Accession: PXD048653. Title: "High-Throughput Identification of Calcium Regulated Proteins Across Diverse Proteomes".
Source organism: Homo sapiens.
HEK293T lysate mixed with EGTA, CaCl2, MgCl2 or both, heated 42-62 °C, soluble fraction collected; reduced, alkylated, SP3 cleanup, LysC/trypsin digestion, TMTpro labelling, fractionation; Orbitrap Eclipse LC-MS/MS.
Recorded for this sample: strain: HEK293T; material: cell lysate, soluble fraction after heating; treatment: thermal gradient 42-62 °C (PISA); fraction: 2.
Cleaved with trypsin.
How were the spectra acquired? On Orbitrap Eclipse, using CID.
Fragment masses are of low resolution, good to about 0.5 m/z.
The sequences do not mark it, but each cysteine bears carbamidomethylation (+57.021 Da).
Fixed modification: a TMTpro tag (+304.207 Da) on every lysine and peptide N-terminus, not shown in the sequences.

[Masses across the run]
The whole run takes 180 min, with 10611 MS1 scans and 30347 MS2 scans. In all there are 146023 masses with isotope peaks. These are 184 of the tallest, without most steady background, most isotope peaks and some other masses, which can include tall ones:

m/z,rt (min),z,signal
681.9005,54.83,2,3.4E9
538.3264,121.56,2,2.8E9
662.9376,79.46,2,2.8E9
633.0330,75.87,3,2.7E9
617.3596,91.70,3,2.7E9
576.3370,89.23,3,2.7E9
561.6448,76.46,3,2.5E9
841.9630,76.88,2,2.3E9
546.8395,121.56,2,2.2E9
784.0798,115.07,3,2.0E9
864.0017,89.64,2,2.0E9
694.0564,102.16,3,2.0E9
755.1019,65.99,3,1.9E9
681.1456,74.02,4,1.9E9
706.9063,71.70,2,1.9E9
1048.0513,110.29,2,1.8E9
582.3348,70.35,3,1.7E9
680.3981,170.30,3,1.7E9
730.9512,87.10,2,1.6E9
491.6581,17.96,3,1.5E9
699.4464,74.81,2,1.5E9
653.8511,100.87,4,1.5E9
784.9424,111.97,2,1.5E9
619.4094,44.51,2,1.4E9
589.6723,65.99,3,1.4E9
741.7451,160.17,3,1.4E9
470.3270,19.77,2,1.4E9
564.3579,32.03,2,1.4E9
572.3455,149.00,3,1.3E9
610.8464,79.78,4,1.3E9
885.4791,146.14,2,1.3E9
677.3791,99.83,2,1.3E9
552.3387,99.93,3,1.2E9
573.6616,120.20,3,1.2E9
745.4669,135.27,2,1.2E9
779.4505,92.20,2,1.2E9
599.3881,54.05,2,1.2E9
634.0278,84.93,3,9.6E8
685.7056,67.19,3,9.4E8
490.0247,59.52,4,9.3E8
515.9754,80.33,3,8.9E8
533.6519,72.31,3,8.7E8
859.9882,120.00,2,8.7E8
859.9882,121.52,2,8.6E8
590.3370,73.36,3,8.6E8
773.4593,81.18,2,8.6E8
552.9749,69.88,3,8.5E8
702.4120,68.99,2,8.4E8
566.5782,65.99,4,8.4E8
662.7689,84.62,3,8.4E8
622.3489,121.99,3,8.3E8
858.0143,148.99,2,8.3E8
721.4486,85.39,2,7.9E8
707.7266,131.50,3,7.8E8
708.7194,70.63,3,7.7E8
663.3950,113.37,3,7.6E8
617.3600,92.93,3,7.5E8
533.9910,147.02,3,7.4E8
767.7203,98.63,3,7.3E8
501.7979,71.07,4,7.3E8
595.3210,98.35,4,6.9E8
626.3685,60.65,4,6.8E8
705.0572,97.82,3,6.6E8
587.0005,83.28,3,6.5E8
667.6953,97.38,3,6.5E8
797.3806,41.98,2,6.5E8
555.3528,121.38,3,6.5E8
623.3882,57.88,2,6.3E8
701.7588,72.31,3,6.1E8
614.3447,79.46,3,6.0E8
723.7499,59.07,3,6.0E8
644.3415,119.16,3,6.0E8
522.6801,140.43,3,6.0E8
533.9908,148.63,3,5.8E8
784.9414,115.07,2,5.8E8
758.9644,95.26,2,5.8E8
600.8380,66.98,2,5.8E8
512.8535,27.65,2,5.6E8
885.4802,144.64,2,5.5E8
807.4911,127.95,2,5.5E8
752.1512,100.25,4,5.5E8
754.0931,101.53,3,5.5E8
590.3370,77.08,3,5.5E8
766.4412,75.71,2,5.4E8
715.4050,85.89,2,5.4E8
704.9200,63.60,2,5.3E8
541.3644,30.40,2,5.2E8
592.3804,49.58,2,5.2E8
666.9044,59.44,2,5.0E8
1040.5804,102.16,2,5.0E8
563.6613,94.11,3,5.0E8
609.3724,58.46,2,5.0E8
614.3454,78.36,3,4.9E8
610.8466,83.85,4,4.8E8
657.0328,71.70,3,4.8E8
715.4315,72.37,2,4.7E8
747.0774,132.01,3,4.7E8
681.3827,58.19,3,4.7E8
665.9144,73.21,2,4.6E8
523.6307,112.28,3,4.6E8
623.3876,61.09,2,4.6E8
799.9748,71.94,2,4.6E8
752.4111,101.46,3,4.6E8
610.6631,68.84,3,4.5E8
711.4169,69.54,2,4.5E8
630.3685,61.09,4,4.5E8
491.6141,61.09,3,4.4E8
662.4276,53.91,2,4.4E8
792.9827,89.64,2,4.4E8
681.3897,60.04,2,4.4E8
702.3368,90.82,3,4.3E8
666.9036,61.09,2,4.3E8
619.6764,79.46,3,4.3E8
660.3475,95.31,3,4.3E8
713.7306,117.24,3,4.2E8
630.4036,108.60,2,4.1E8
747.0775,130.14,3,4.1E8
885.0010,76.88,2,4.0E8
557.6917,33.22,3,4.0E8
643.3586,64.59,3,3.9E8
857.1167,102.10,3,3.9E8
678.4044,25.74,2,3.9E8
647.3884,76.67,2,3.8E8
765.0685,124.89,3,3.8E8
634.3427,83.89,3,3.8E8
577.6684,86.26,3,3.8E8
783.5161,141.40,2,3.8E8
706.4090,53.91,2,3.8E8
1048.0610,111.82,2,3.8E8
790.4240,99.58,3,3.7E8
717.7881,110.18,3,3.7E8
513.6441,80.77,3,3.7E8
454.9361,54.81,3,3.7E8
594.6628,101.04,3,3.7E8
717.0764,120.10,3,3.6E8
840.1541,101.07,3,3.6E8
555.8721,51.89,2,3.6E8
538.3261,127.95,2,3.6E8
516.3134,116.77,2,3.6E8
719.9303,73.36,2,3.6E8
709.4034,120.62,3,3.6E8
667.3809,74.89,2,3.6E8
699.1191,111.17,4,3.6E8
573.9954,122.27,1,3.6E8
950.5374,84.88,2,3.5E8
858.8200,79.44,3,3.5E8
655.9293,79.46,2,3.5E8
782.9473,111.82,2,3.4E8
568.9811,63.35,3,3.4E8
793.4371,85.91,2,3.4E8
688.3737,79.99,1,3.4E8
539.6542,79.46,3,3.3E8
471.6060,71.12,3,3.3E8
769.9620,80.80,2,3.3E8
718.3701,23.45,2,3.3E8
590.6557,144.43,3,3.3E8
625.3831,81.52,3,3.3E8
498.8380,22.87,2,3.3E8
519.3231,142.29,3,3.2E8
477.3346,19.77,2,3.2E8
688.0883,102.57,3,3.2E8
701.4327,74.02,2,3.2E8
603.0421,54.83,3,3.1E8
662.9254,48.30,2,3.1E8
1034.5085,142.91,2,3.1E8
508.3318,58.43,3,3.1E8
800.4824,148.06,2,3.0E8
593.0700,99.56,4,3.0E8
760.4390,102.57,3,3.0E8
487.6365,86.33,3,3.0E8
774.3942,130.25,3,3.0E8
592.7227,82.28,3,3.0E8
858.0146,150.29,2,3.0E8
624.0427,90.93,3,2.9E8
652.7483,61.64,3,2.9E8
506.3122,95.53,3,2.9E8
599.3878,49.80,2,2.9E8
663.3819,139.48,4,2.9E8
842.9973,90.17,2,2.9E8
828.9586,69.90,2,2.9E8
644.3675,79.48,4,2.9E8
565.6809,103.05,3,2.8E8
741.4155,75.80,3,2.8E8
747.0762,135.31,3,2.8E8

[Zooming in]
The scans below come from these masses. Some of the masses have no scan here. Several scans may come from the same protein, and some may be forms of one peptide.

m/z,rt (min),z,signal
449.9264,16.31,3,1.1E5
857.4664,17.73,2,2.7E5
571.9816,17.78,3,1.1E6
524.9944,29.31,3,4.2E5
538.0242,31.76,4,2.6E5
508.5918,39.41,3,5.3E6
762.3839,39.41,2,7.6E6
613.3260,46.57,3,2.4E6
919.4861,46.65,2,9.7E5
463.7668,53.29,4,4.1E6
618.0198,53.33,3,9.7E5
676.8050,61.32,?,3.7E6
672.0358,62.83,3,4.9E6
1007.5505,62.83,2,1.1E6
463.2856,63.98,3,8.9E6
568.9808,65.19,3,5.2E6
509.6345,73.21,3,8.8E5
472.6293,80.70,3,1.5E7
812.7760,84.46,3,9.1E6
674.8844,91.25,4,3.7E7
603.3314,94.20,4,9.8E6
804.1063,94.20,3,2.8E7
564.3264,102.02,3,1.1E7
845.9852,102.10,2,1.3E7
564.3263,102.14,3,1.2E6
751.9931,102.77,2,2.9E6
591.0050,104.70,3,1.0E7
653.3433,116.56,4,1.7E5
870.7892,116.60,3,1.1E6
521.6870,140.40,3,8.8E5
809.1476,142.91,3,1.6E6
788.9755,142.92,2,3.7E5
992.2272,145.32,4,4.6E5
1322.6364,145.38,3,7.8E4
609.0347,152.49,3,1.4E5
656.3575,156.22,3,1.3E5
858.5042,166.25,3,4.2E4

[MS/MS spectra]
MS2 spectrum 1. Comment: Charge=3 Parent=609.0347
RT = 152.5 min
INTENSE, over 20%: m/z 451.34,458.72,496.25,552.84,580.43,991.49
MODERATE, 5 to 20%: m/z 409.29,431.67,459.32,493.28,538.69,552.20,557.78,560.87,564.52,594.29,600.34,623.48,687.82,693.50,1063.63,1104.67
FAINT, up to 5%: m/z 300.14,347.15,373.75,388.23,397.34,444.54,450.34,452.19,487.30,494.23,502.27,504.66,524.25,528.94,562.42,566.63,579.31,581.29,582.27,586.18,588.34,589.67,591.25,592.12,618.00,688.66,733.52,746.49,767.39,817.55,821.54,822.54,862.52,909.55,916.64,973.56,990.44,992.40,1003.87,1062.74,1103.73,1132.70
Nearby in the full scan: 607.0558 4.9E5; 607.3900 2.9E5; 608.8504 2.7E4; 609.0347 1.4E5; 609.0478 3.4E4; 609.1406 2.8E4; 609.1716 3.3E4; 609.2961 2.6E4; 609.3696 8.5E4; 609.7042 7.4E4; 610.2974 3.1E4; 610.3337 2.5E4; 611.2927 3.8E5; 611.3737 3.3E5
Peptide call: SLLQAVSELEK [99%]
Source protein: E3 ubiquitin-protein ligase RNF187 (RNF187, Q5TA31)
Peak labels: y1 = 451.34, y2 = 580.43, y3 = 693.50, y4 = 822.54, y5 = 909.55, b4 = 746.49, b5 = 817.55, b5^2 = 409.29, b6 = 916.64, b6^2 = 458.72, b8 = 1132.70, b9^2 = 623.48, b10^2 = 687.82, y2-H2O = 562.42, b2-H2O = 487.30, b7-H2O^2 = 493.28, b8-H2O^2 = 557.78, a8 = 1104.67, y1 13C = 452.19, y2 13C = 581.29

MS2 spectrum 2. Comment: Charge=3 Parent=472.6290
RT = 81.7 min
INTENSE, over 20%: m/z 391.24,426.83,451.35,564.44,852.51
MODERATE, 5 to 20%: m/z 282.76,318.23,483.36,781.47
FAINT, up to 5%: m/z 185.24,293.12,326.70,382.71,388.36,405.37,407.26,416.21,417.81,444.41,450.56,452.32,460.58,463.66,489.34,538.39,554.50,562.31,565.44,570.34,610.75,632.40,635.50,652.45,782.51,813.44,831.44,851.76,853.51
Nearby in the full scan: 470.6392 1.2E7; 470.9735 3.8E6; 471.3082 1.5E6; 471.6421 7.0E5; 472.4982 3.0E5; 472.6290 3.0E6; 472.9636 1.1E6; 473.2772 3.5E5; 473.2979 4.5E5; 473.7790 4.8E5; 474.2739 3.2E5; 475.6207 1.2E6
Peptide call: ALYEALK [50%]; else ALYEAIK [50%]
Mass alone cannot separate the I and L versions.
Source protein: F-box only protein 9 (FBXO9, Q9UK97) (or a close relative)
Peak labels under the best match: y1 = 451.35, y2 = 564.44, y2^2 = 282.76, y3 = 635.50, y3^2 = 318.23, b2 = 489.34, b3 = 652.45, b3^2 = 326.70, b4 = 781.47, b4^2 = 391.24, b5 = 852.51, b5^2 = 426.83, b6^2 = 483.36, y1 13C = 452.32, y2 13C = 565.44, b4 13C = 782.51, b5 13C = 853.51

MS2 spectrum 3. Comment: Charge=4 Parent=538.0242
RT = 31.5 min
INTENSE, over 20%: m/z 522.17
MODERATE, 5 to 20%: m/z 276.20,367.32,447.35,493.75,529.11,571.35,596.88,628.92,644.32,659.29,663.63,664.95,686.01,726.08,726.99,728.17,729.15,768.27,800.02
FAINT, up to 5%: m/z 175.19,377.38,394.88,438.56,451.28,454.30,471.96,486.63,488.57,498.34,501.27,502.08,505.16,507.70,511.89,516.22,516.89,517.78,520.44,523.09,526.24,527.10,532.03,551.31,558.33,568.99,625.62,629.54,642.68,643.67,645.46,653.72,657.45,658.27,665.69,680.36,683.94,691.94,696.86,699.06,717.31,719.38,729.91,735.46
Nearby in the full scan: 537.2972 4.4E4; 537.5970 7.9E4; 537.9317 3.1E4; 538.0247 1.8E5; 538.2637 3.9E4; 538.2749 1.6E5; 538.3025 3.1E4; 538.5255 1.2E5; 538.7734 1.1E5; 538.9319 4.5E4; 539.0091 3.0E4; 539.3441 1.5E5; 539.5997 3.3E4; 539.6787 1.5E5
Peptide call: RYEM(ox)LQDNVEGYRR [99%]
Source protein: Nucleoprotein TPR (TPR, P12270)
Peak labels: y5 = 680.36, y7^2 = 447.35, y11^2 = 699.06, b7^2 = 628.92, b8^2 = 686.01, b10^2 = 800.02, b13^3 = 659.29

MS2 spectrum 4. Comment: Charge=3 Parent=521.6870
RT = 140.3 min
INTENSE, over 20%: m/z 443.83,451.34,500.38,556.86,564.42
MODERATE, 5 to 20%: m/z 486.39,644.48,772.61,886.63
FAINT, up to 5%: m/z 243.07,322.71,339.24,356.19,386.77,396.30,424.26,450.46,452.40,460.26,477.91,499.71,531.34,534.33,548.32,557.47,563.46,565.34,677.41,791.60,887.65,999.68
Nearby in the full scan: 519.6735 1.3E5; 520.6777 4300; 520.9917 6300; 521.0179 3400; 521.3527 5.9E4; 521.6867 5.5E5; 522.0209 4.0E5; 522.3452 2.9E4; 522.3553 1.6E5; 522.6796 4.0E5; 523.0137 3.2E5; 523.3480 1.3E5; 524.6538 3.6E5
Peptide call: ILIQNLIK [45%]; else ILLQNLLK [35%]; else LLLQNILK [20%]
Mass alone cannot separate the I and L versions.
Source protein: Dystonin (DST, Q03001) (or a close relative)
Peak labels under the best match: y1 = 451.34, y2 = 564.42, y4 = 791.60, b2 = 531.34, b3 = 644.48, b4 = 772.61, b4^2 = 386.77, b5 = 886.63, b5^2 = 443.83, b6 = 999.68, b6^2 = 500.38, b7^2 = 556.86, y1 13C = 452.40, y2 13C = 565.34, b5 13C = 887.65

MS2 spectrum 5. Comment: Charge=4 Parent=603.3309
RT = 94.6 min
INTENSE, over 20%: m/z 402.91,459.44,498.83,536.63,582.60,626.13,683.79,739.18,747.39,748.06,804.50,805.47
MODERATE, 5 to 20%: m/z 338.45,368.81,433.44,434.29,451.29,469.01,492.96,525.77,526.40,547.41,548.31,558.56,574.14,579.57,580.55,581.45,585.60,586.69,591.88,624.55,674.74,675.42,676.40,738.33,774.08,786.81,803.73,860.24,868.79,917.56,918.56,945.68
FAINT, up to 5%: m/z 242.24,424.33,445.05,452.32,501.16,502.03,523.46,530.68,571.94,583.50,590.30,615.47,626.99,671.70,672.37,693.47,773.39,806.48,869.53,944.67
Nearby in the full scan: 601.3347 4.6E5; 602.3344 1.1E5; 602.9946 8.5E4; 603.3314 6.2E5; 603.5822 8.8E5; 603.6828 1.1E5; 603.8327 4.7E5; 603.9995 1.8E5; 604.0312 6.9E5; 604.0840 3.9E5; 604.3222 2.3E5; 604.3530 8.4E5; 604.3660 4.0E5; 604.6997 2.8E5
Peptide call: ELQELQDSLNAEREK [99%]
Source protein: Nucleoprotein TPR (TPR, P12270)
Peak labels: y1 = 451.29, y2 = 580.55, y3^2 = 368.81, y5^2 = 469.01, y6^2 = 525.77, y7^2 = 582.60, y8^2 = 626.13, y9^2 = 683.79, y10^2 = 747.39, y10^3 = 498.83, y11^3 = 536.63, y12^2 = 868.79, y12^3 = 579.57, b2 = 547.41, b3 = 675.42, b3^2 = 338.45, b4 = 804.50, b4^2 = 402.91, b5 = 917.56, b5^2 = 459.44, b8^2 = 624.55, y4^2 or y1-H2O = 433.44, y1 13C = 452.32, b2 13C = 548.31, b3 13C = 676.40, b4 13C = 805.47

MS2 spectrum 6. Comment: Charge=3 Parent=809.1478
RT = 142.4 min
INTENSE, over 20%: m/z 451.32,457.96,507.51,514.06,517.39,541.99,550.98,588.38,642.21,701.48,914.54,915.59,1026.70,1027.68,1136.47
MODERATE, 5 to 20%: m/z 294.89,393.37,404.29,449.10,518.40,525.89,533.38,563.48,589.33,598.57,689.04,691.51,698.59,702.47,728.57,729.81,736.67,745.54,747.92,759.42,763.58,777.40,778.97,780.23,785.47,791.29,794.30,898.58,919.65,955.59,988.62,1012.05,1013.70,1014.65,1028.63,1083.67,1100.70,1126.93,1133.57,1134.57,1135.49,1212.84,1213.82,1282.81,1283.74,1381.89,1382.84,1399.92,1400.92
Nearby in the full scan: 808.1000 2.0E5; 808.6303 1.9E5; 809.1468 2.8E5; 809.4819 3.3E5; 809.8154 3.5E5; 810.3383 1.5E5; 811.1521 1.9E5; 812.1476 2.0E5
Peptide call: VLPNGEVSLSVPDLIHK [99%]
Source protein: Uncharacterized protein C1orf226 (C1orf226, A1L170)
Peak labels: y1 = 451.32, y2 = 588.38, y2^2 = 294.89, y3 = 701.48, y6 = 1026.70, y6^2 = 514.06, y7^2 = 563.48, y8 = 1212.84, y16^2 = 1012.05, b1 = 404.29, b2 = 517.39, b4 = 728.57, b5 = 785.47, b5^2 = 393.37, b6 = 914.54, b6^2 = 457.96, b7 = 1013.70, b7^2 = 507.51, b8 = 1100.70, b8^2 = 550.98, b9 = 1213.82, b11 = 1399.92, b15^2 = 919.65, b8-NH3 = 1083.67, b11-H2O^2 = 691.51, b8-H2O^2 or y12-H2O^3 = 541.99, b9-H2O^2 or y8-NH3^2 = 598.57, b2 13C = 518.40, y2 13C = 589.33, y3 13C = 702.47, b6 13C = 915.59, b11 13C = 1400.92

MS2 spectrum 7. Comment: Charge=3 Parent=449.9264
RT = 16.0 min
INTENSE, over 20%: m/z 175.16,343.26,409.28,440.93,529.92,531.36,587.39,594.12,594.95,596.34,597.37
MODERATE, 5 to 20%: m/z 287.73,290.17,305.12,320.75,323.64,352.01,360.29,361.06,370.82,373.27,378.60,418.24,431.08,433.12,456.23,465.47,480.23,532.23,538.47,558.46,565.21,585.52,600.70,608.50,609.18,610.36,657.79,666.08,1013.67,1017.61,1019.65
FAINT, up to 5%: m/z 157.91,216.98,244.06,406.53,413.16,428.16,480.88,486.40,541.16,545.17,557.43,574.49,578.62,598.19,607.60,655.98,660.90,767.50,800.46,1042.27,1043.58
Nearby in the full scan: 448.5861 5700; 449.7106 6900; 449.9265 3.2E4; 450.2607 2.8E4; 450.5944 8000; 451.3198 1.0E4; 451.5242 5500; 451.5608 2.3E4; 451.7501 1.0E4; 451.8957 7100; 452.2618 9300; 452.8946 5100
Peptide call: LRQDLQDR [99%]
Source protein: Nucleoprotein TPR (TPR, P12270)
Peak labels: y1 = 175.16, y2 = 290.17, y4 = 531.36, y5^2 = 323.64, b2 = 574.49, b2^2 = 287.73, b3^2 = 352.01, b4^2 = 409.28, b6^2 = 529.92, b7^2 = 587.39, b2-NH3 = 557.43, b4-NH3 = 800.46, y4 13C = 532.23

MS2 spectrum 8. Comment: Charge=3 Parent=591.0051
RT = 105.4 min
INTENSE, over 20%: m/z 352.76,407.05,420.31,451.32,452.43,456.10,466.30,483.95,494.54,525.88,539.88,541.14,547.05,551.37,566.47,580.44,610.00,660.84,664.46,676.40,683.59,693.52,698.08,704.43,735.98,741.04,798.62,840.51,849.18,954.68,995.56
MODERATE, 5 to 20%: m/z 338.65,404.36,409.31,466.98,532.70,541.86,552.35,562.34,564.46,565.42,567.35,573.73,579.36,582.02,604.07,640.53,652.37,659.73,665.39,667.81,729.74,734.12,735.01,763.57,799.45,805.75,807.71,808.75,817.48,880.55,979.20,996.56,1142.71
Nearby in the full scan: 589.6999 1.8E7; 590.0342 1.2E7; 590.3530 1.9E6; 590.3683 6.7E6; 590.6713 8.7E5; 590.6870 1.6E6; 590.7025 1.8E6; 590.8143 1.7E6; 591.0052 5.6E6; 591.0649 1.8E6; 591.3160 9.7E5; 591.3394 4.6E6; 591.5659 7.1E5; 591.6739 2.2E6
Peptide call: DFHINFLEK [99%]
Source protein: Alanine aminotransferase 2 (GPT2, Q8TD30)
Peak labels: y1 = 451.32, y2 = 580.44, y3 = 693.52, y4 = 840.51, y5 = 954.68, b1 = 420.31, b3 = 704.43, b3^2 = 352.76, b4 = 817.48, b4^2 = 409.31, b5^2 = 466.30, b6^2 = 539.88, b8^2 = 660.84, a3 or y8^2 = 676.40, y1 13C = 452.43

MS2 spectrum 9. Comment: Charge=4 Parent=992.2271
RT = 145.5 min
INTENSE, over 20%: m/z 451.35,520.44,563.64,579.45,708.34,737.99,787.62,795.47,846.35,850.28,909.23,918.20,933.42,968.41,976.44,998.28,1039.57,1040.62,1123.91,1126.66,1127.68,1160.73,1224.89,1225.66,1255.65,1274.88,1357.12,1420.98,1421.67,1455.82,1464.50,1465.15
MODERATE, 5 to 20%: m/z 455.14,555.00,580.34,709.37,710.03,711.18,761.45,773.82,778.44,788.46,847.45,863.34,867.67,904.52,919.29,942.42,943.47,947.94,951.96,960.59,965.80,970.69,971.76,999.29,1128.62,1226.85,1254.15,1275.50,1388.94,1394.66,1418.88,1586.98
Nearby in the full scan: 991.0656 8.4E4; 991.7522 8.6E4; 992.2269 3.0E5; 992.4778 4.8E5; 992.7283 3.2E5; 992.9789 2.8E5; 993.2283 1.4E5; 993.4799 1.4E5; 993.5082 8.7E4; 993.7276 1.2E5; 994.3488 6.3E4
Peptide call: IDDIYGDQHLVCTCPPMEVYESPFSEQK [99%]
Source protein: Glycine dehydrogenase (decarboxylating), mitochondrial (GLDC, P23378)
Peak labels: y1 = 451.35, y2 = 579.45, y3 = 708.34, y4 = 795.47, y5 = 942.42, y6 = 1039.57, y6^2 = 520.44, y7 = 1126.66, y8 = 1255.65, y9 = 1418.88, y9^2 = 710.03, b4 = 761.45, b10^2 = 737.99, b11^2 = 787.62, b12^2 = 867.67, b13^2 = 918.20, b14^2 = 998.28, b17^2 = 1160.73, b19^2 = 1274.88, b21^2 = 1420.98, b22^2 = 1464.50, y4-NH3 = 778.44, y2 13C = 580.34, y3 13C = 709.37, y6 13C = 1040.62, y7 13C = 1127.68

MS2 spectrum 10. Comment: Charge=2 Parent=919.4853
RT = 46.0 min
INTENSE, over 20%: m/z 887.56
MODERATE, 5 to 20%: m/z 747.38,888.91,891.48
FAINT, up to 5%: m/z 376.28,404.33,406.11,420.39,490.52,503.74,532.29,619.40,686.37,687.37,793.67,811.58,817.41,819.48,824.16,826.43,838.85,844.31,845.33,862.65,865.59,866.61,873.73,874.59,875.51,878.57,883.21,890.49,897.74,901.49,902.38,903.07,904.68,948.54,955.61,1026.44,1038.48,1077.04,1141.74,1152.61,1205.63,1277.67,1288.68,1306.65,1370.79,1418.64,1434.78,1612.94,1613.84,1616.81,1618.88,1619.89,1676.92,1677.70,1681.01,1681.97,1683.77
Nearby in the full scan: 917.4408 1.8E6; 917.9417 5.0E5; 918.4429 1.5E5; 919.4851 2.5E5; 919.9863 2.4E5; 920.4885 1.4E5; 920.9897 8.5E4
Peptide call: VQTGEEGM(ox)PLSTIR [90%]
Source protein: Cyclin-dependent kinase 6 (CDK6, Q00534)
Peak labels: y6 = 686.37, y8 = 890.49, y11 = 1205.63, b1 = 404.33, b5 = 819.48, b6 = 948.54, b8 = 1152.61, y6 13C = 687.37

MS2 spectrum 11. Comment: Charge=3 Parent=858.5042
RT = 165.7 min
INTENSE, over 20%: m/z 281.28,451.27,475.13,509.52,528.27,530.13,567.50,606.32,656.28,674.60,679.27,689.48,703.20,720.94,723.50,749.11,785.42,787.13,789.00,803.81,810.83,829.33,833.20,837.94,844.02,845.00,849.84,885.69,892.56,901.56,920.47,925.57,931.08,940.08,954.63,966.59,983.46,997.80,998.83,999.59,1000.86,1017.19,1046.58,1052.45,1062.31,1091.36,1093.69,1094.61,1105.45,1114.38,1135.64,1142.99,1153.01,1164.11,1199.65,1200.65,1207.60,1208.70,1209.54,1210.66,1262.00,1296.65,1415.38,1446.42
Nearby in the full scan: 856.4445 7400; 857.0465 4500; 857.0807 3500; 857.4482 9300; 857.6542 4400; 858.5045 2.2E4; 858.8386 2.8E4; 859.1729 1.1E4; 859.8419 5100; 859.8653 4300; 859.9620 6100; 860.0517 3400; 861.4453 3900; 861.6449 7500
Peptide call: none found

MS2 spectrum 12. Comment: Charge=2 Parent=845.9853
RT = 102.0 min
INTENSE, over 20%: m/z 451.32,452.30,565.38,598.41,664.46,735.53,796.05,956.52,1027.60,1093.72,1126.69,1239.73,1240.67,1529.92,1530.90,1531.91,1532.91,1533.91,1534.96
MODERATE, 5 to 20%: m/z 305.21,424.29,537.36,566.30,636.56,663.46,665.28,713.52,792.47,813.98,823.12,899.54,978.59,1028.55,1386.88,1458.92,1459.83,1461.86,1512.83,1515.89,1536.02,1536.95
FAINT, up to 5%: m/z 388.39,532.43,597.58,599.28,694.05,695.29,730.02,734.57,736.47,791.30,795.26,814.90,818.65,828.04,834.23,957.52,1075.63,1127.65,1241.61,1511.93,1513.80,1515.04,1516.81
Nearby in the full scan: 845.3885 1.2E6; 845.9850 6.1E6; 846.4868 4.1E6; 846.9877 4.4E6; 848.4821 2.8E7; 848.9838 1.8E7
Peptide call: FLVAGGEDFK [99%]
Source protein: Serine-threonine kinase receptor-associated protein (STRAP, Q9Y3F4)
Peak labels: y1 = 451.32, y2 = 598.41, y3 = 713.52, y5 = 899.54, y6 = 956.52, y7 = 1027.60, y8 = 1126.69, y9 = 1239.73, b1 = 452.30, b2 = 565.38, b3 = 664.46, b4 = 735.53, b5 = 792.47, b7 = 978.59, b8 = 1093.72, b8-H2O = 1075.63, a1 = 424.29, a2 = 537.36, a3 = 636.56, b2 13C = 566.30, y2 13C = 599.28, b3 13C = 665.28, b4 13C = 736.47, y6 13C = 957.52, y7 13C = 1028.55, y8 13C = 1127.65

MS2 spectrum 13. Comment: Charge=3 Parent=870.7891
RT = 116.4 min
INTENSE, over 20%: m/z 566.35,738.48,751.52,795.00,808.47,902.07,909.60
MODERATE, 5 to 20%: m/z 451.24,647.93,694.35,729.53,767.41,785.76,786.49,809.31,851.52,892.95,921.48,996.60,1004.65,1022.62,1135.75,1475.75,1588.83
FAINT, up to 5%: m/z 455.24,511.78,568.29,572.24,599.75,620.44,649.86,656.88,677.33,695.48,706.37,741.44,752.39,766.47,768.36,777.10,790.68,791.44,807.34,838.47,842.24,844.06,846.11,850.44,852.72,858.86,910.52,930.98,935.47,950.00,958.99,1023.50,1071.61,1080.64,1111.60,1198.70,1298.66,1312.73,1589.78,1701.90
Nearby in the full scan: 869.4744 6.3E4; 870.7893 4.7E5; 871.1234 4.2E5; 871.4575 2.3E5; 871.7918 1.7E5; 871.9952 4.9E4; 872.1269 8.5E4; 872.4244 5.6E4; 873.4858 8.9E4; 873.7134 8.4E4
Peptide call: TVDFTQDSNYLLTGGQDK [99%]
Source protein: Serine-threonine kinase receptor-associated protein (STRAP, Q9Y3F4)
Peak labels: y1 = 451.24, y2 = 566.35, y3 = 694.35, y4 = 751.52, y5 = 808.47, y6 = 909.60, y6^2 = 455.24, y7 = 1022.62, y8 = 1135.75, y9 = 1298.66, y9^2 = 649.86, b3 = 620.44, b4 = 767.41, b6 = 996.60, b7 = 1111.60, b8 = 1198.70, b9 = 1312.73, b9^2 = 656.88, b10 = 1475.75, b10^2 = 738.48, b11 = 1588.83, b11^2 = 795.00, b12 = 1701.90, b12^2 = 851.52, b13^2 = 902.07, b15^2 = 958.99, b17^2 = 1080.64, y7-H2O = 1004.65, y11-H2O^2 = 741.44, b5-H2O = 850.44, b9-H2O^2 = 647.93, b10-H2O^2 = 729.53, b13-H2O^2 = 892.95, b14-H2O^2 = 921.48, b15-H2O^2 = 950.00, b17-H2O^2 = 1071.61, y3 13C = 695.48, y4 13C = 752.39, b4 13C = 768.36, y5 13C = 809.31, y6 13C = 910.52, y7 13C = 1023.50, b11 13C = 1589.78

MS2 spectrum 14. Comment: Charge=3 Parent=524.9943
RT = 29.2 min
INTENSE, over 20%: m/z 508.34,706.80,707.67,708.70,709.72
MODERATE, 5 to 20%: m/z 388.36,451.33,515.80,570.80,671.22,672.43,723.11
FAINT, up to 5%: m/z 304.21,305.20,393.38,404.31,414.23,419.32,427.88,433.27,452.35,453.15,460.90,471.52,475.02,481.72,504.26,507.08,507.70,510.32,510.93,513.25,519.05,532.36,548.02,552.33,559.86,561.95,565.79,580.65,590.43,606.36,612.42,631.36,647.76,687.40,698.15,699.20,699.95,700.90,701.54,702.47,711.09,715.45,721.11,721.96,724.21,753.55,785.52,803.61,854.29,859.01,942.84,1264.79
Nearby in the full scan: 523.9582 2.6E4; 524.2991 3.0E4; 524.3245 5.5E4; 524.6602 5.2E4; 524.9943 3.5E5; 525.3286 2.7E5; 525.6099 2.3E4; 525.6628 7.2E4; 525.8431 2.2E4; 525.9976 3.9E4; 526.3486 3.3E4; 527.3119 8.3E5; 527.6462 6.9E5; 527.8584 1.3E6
Peptide call: GAVVATYRK [90%]
Source protein: Deaminated glutathione amidase (NIT1, Q86X76)
Peak labels: y1 = 451.33, y7^2 = 570.80, y8^2 = 606.36, b3 = 532.36, b4 = 631.36, y2-NH3 = 590.43, y3-NH3 = 753.55, a3 = 504.26, prec-H2O^3 = 519.05, y1 13C = 452.35

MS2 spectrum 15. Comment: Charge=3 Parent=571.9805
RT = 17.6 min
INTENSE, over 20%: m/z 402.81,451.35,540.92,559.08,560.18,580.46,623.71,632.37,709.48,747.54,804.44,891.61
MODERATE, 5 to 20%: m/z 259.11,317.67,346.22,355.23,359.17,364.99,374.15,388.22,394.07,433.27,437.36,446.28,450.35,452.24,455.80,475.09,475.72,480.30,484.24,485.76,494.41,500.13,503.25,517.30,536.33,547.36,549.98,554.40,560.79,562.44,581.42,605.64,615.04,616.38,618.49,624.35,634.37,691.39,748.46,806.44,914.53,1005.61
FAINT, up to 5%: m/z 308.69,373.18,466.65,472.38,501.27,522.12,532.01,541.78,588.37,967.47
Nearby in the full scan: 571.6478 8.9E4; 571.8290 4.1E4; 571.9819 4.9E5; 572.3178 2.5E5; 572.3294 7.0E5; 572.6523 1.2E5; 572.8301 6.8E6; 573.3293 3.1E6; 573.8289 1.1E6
Peptide call: QNSLGSNEEK [99%]
Source protein: WW domain-binding protein 4 (WBP4, O75554)
Peak labels: y1 = 451.35, y2 = 580.46, y3 = 709.48, y3^2 = 355.23, y5^2 = 455.80, y6 = 967.47, y6^2 = 484.24, y7^2 = 540.92, b1 = 433.27, b2 = 547.36, b3 = 634.37, b4 = 747.54, b5 = 804.44, b5^2 = 402.81, b6 = 891.61, b6^2 = 446.28, b7 = 1005.61, y2-H2O = 562.44, y4-NH3 = 806.44, b3-H2O = 616.38, b7-H2O^2 = 494.41, b8-H2O^2 = 559.08, b9-H2O^2 = 623.71, b9^2 or y9-H2O^2 = 632.37, y1 13C = 452.24, y2 13C = 581.42, b4 13C = 748.46

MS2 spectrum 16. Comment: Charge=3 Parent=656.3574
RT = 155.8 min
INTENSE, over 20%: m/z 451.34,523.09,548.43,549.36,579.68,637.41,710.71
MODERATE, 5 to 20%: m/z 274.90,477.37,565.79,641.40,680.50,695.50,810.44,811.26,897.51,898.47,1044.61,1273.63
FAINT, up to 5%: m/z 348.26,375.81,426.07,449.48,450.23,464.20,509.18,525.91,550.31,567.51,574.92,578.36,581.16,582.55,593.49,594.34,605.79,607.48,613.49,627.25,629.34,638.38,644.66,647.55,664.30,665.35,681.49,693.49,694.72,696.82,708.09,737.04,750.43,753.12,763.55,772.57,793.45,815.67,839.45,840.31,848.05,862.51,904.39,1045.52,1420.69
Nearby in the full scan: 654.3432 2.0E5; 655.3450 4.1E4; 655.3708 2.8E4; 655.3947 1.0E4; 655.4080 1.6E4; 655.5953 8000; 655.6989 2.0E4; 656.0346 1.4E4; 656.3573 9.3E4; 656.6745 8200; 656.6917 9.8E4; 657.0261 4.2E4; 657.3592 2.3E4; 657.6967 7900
Peptide call: EFVGCFIDFPK [99%]
Source protein: Enoyl-CoA delta isomerase 2 (ECI2, O75521)
Peak labels: y1 = 451.34, y2 = 548.43, y3 = 695.50, y3^2 = 348.26, y4 = 810.44, b3 = 680.50, b5 = 897.51, b6 = 1044.61, b6^2 = 523.09, b7^2 = 579.68, b9^2 = 710.71, y4-NH3 = 793.45, y2 13C = 549.36, b3 13C = 681.49, b5 13C = 898.47, b6 13C = 1045.52

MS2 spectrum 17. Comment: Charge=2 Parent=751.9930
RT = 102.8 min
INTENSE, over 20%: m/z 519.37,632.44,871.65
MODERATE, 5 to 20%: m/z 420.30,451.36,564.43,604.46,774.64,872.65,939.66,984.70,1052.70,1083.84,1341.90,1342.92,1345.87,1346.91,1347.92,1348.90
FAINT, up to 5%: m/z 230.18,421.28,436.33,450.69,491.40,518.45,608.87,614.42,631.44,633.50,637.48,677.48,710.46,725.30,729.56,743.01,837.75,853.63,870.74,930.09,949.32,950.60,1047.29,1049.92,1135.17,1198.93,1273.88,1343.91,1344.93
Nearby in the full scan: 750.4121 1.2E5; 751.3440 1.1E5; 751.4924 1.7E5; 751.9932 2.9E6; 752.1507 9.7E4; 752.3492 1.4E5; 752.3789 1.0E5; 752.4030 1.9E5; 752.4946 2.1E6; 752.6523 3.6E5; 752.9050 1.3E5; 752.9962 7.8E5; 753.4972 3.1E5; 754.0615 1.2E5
Peptide call: DVLPPIIK [95%]
Source protein: Dystonin (DST, Q03001) (or a close relative)
Peak labels: y1 = 451.36, y2 = 564.43, y3 = 677.48, y4 = 774.64, y5 = 871.65, y5^2 = 436.33, y6 = 984.70, y7 = 1083.84, b1 = 420.30, b2 = 519.37, b3 = 632.44, b4 = 729.56, b6 = 939.66, b7 = 1052.70, b3-H2O = 614.42, a2 = 491.40, a3 = 604.46, prec-H2O^2 = 743.01, b1 13C = 421.28, b3 13C = 633.50, y5 13C = 872.65

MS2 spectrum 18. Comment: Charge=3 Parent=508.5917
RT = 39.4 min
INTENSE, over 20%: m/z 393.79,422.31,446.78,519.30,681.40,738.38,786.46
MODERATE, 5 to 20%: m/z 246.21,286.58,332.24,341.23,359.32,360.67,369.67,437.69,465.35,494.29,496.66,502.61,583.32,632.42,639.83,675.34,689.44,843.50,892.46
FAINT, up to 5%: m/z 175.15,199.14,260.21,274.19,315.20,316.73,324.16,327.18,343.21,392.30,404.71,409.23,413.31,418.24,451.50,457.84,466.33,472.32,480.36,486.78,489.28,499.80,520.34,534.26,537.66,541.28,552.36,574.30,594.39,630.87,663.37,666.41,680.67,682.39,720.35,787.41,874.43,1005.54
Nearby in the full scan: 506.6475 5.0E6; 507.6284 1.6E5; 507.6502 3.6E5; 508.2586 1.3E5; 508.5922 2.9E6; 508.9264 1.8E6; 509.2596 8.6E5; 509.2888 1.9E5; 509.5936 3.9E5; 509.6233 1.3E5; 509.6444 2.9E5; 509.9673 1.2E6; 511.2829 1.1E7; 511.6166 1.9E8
Peptide call: CSEGPGLCLAR [99%]
Source protein: Deaminated glutathione amidase (NIT1, Q86X76)
Peak labels: y1 = 175.15, y2 = 246.21, y3 = 359.32, y4 = 519.30, y4^2 = 260.21, y5 = 632.42, y5^2 = 316.73, y6 = 689.44, y7 = 786.46, y7^2 = 393.79, y8 = 843.50, y8^2 = 422.31, y9^2 = 486.78, b1 = 465.35, b2 = 552.36, b3 = 681.40, b4 = 738.38, b5^2 = 418.24, b6 = 892.46, b6^2 = 446.78, b7 = 1005.54, b8^2 = 583.32, b9^2 = 639.83, b10^2 = 675.34, b2-H2O = 534.26, b3-H2O = 663.37, b4-H2O = 720.35, b5-H2O^2 = 409.23, b6-H2O = 874.43, b6-H2O^2 = 437.69, b7-H2O^2 = 494.29, b8-H2O^2 = 574.30, b9-H2O^2 = 630.87, b10-H2O^2 = 666.41, b1 13C = 466.33, y4 13C = 520.34, b3 13C = 682.39, y7 13C = 787.41

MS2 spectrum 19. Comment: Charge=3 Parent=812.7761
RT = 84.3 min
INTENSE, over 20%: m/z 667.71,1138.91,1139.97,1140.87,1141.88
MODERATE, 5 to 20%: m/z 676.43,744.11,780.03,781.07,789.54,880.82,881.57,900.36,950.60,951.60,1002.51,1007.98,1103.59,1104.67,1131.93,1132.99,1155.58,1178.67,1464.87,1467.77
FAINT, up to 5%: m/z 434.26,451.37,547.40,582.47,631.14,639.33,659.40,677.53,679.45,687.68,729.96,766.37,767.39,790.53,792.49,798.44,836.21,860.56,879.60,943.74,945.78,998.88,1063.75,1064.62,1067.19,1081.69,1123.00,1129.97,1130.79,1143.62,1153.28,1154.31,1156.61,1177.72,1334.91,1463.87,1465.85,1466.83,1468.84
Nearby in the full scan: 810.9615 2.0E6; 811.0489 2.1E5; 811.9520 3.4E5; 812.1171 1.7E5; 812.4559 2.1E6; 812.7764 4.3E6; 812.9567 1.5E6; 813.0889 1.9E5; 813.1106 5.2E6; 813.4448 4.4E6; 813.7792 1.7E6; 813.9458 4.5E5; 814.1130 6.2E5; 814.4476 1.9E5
Peptide call: ELEIAQDRNIAIQSQFTR [99%]
Source protein: Nucleoprotein TPR (TPR, P12270)
Peak labels: y6 = 766.37, y7 = 879.60, y8 = 950.60, y9 = 1063.75, y10 = 1177.72, y11^2 = 667.71, y16^2 = 945.78, y17^2 = 1002.51, b1 = 434.26, b2 = 547.40, b3 = 676.43, b4 = 789.54, b5 = 860.56, b7 = 1103.59, b10^2 = 744.11, b12^2 = 836.21, b14^2 = 943.74, b17^2 = 1131.93, b3 13C = 677.53, y6 13C = 767.39, b4 13C = 790.53, y9 13C = 1064.62

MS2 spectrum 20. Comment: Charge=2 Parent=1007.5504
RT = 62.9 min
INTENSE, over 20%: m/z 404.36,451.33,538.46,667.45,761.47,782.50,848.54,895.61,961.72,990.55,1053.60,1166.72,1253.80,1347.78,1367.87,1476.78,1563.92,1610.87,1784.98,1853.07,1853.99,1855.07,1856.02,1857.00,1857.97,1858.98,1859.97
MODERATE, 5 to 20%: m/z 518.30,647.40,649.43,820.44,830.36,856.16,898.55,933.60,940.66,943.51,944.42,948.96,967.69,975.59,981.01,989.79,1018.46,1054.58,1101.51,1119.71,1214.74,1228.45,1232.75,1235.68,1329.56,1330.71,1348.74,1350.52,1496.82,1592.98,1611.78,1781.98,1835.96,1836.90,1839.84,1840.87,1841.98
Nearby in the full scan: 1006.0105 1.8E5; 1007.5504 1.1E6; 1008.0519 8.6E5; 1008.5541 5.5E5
Peptide call: VNENSLGTLDESK [99%]
Source protein: WW domain-binding protein 4 (WBP4, O75554)
Peak labels: y1 = 451.33, y2 = 538.46, y3 = 667.45, y4 = 782.50, y5 = 895.61, y7 = 1053.60, y8 = 1166.72, y9 = 1253.80, y10 = 1367.87, y11 = 1496.82, y12 = 1610.87, b1 = 404.36, b2 = 518.30, b3 = 647.40, b4 = 761.47, b5 = 848.54, b6 = 961.72, b7 = 1018.46, b8 = 1119.71, b9 = 1232.75, b10 = 1347.78, b11 = 1476.78, b12 = 1563.92, y3-H2O = 649.43, y12-H2O = 1592.98, b6-H2O = 943.51, b9-H2O = 1214.74, b10-NH3 = 1330.71, a5 = 820.44, a6 = 933.60, b6-H2O 13C = 944.42, y7 13C = 1054.58, b10 13C = 1348.74, y12 13C = 1611.78

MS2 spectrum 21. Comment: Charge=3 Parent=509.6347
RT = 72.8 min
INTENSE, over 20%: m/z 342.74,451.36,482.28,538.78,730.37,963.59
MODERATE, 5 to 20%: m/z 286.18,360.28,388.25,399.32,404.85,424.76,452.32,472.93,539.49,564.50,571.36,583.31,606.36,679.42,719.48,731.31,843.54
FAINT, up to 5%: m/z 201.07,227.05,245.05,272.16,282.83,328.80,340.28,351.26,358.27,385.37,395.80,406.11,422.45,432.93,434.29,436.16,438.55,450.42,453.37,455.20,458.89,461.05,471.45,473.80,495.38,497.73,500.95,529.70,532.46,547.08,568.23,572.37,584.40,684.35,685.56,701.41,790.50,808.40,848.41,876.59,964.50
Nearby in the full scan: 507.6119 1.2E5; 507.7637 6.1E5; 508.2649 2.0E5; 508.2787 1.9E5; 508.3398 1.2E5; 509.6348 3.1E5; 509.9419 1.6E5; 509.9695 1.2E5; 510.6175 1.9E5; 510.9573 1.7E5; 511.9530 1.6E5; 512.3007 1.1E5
Peptide call: AETLEDLK [85%]
Source protein: Dynamin-binding protein (DNMBP, Q6XZF7)
Peak labels: y1 = 451.36, y2 = 564.50, y2^2 = 282.83, y3 = 679.42, y3^2 = 340.28, y4^2 = 404.85, b3 = 606.36, b4 = 719.48, b4^2 = 360.28, b5^2 = 424.76, b6 = 963.59, b6^2 = 482.28, b7^2 = 538.78, y1-NH3 = 434.29, y4-H2O = 790.50, b4-H2O^2 = 351.26, y1 13C = 452.32, b6 13C = 964.50

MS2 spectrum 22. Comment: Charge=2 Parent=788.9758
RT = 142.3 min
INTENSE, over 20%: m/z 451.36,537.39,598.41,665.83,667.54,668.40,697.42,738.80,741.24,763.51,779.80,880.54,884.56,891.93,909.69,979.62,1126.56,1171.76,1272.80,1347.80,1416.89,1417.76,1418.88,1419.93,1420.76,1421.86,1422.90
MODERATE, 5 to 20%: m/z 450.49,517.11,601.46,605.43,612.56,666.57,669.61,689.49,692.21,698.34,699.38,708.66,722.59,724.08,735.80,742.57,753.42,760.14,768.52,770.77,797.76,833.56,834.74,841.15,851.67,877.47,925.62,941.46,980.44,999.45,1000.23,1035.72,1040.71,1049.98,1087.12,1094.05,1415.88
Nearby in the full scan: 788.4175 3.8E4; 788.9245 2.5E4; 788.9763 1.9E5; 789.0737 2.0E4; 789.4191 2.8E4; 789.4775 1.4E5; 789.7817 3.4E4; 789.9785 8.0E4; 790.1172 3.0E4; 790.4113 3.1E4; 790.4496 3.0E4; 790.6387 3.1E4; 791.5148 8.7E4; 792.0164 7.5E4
Peptide call: TMMLVVFK [99%]
Source protein: Striatin-interacting protein 1 (STRIP1, Q5VSL9) (or a close relative)
Peak labels: y1 = 451.36, y2 = 598.41, y3 = 697.42, y5 = 909.69, y6 = 1040.71, y7 = 1171.76, b2 = 537.39, b3 = 668.40, b5 = 880.54, b6 = 979.62, b7 = 1126.56, b4-H2O = 763.51, y3 13C = 698.34, b6 13C = 980.44

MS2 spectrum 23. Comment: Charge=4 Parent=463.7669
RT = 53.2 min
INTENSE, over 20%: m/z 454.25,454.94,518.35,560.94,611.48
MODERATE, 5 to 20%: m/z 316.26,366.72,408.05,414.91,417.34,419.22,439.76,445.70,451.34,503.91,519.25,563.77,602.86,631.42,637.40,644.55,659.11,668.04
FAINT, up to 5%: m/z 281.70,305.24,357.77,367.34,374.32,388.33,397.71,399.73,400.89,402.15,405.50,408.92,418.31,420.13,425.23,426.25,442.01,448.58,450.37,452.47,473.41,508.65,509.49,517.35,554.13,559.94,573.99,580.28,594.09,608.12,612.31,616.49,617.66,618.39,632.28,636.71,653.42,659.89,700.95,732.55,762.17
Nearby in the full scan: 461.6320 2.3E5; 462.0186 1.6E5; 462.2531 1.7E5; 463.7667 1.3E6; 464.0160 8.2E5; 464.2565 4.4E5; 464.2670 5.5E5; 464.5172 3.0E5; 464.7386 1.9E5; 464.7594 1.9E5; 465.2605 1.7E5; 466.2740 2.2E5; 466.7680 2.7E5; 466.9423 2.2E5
Peptide call: NVLTNVLRPDNHR [99%]
Source protein: Partitioning defective 6 homolog beta (PARD6B, Q9BYG5)
Peak labels: y6^2 = 397.71, y7^2 = 454.25, y8^2 = 503.91, y9^2 = 560.94, y10^2 = 611.48, y11^2 = 668.04, b1 = 419.22, b2 = 518.35, b3 = 631.42, y11-H2O^2 = 659.11, y10^3 or y3-H2O = 408.05, b1 13C = 420.13, b2 13C = 519.25, b3 13C = 632.28

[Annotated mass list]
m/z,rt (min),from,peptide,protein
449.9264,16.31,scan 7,LRQDLQDR,TPR
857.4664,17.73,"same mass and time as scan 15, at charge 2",QNSLGSNEEK,WBP4
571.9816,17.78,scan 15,QNSLGSNEEK,WBP4
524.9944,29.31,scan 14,GAVVATYRK,NIT1
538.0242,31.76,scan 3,RYEM(ox)LQDNVEGYRR,TPR
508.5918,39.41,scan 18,CSEGPGLCLAR,NIT1
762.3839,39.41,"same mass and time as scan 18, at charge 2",CSEGPGLCLAR,NIT1
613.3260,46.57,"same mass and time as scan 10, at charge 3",VQTGEEGM(ox)PLSTIR,CDK6
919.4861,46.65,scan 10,VQTGEEGM(ox)PLSTIR,CDK6
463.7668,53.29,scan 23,NVLTNVLRPDNHR,PARD6B
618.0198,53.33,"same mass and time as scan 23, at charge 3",NVLTNVLRPDNHR,PARD6B
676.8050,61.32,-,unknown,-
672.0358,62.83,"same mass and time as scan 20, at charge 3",VNENSLGTLDESK,WBP4
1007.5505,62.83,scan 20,VNENSLGTLDESK,WBP4
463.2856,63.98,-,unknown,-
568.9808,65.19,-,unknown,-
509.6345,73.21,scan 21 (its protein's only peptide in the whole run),AETLEDLK,DNMBP (rests on one peptide)
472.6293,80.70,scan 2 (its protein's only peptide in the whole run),ALYEALK (I or L uncertain),FBXO9 (or a close relative) (rests on one peptide)
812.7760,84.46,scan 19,ELEIAQDRNIAIQSQFTR,TPR
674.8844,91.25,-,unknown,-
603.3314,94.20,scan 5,ELQELQDSLNAEREK,TPR
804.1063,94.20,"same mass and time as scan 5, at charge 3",ELQELQDSLNAEREK,TPR
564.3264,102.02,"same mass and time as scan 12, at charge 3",FLVAGGEDFK,STRAP
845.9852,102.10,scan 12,FLVAGGEDFK,STRAP
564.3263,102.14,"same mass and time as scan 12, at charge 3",FLVAGGEDFK,STRAP
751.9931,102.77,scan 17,DVLPPIIK,DST (or a close relative)
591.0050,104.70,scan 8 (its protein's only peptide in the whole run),DFHINFLEK,GPT2 (rests on one peptide)
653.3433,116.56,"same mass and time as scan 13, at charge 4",TVDFTQDSNYLLTGGQDK,STRAP
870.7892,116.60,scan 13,TVDFTQDSNYLLTGGQDK,STRAP
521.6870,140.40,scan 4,ILIQNLIK (I or L uncertain),DST (or a close relative)
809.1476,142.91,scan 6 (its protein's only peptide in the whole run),VLPNGEVSLSVPDLIHK,C1orf226 (rests on one peptide)
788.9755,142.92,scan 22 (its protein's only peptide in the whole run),TMMLVVFK,STRIP1 (or a close relative) (rests on one peptide)
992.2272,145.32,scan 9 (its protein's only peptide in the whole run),IDDIYGDQHLVCTCPPMEVYESPFSEQK,GLDC (rests on one peptide)
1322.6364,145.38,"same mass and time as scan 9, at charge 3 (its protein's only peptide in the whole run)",IDDIYGDQHLVCTCPPMEVYESPFSEQK,GLDC (rests on one peptide)
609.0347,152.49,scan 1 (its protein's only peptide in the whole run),SLLQAVSELEK,RNF187 (rests on one peptide)
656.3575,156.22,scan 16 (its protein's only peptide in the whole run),EFVGCFIDFPK,ECI2 (rests on one peptide)
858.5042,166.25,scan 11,unknown,-

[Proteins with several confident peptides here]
- Scans 3, 5, 7 and 19: 4 peptides of Nucleoprotein TPR (TPR, P12270). These scans cover residues 98-115, 724-737, 1234-1248 and 1528-1535 of its 2363 residues.
- Scans 4 and 17: 2 peptides of Dystonin (DST, Q03001). These scans cover residues 2708-2715 and 3173-3180 of its 7570 residues. Each could also come from a close relative.
- Scans 12 and 13: 2 peptides of Serine-threonine kinase receptor-associated protein (STRAP, Q9Y3F4). These scans cover residues 105-122 and 237-246 of its 350 residues.
- Scans 14 and 18: 2 peptides of Deaminated glutathione amidase (NIT1, Q86X76). These scans cover residues 153-161 and 285-295 of its 327 residues.
- Scans 15 and 20: 2 peptides of WW domain-binding protein 4 (WBP4, O75554). These scans cover residues 209-221 and 275-284 of its 376 residues.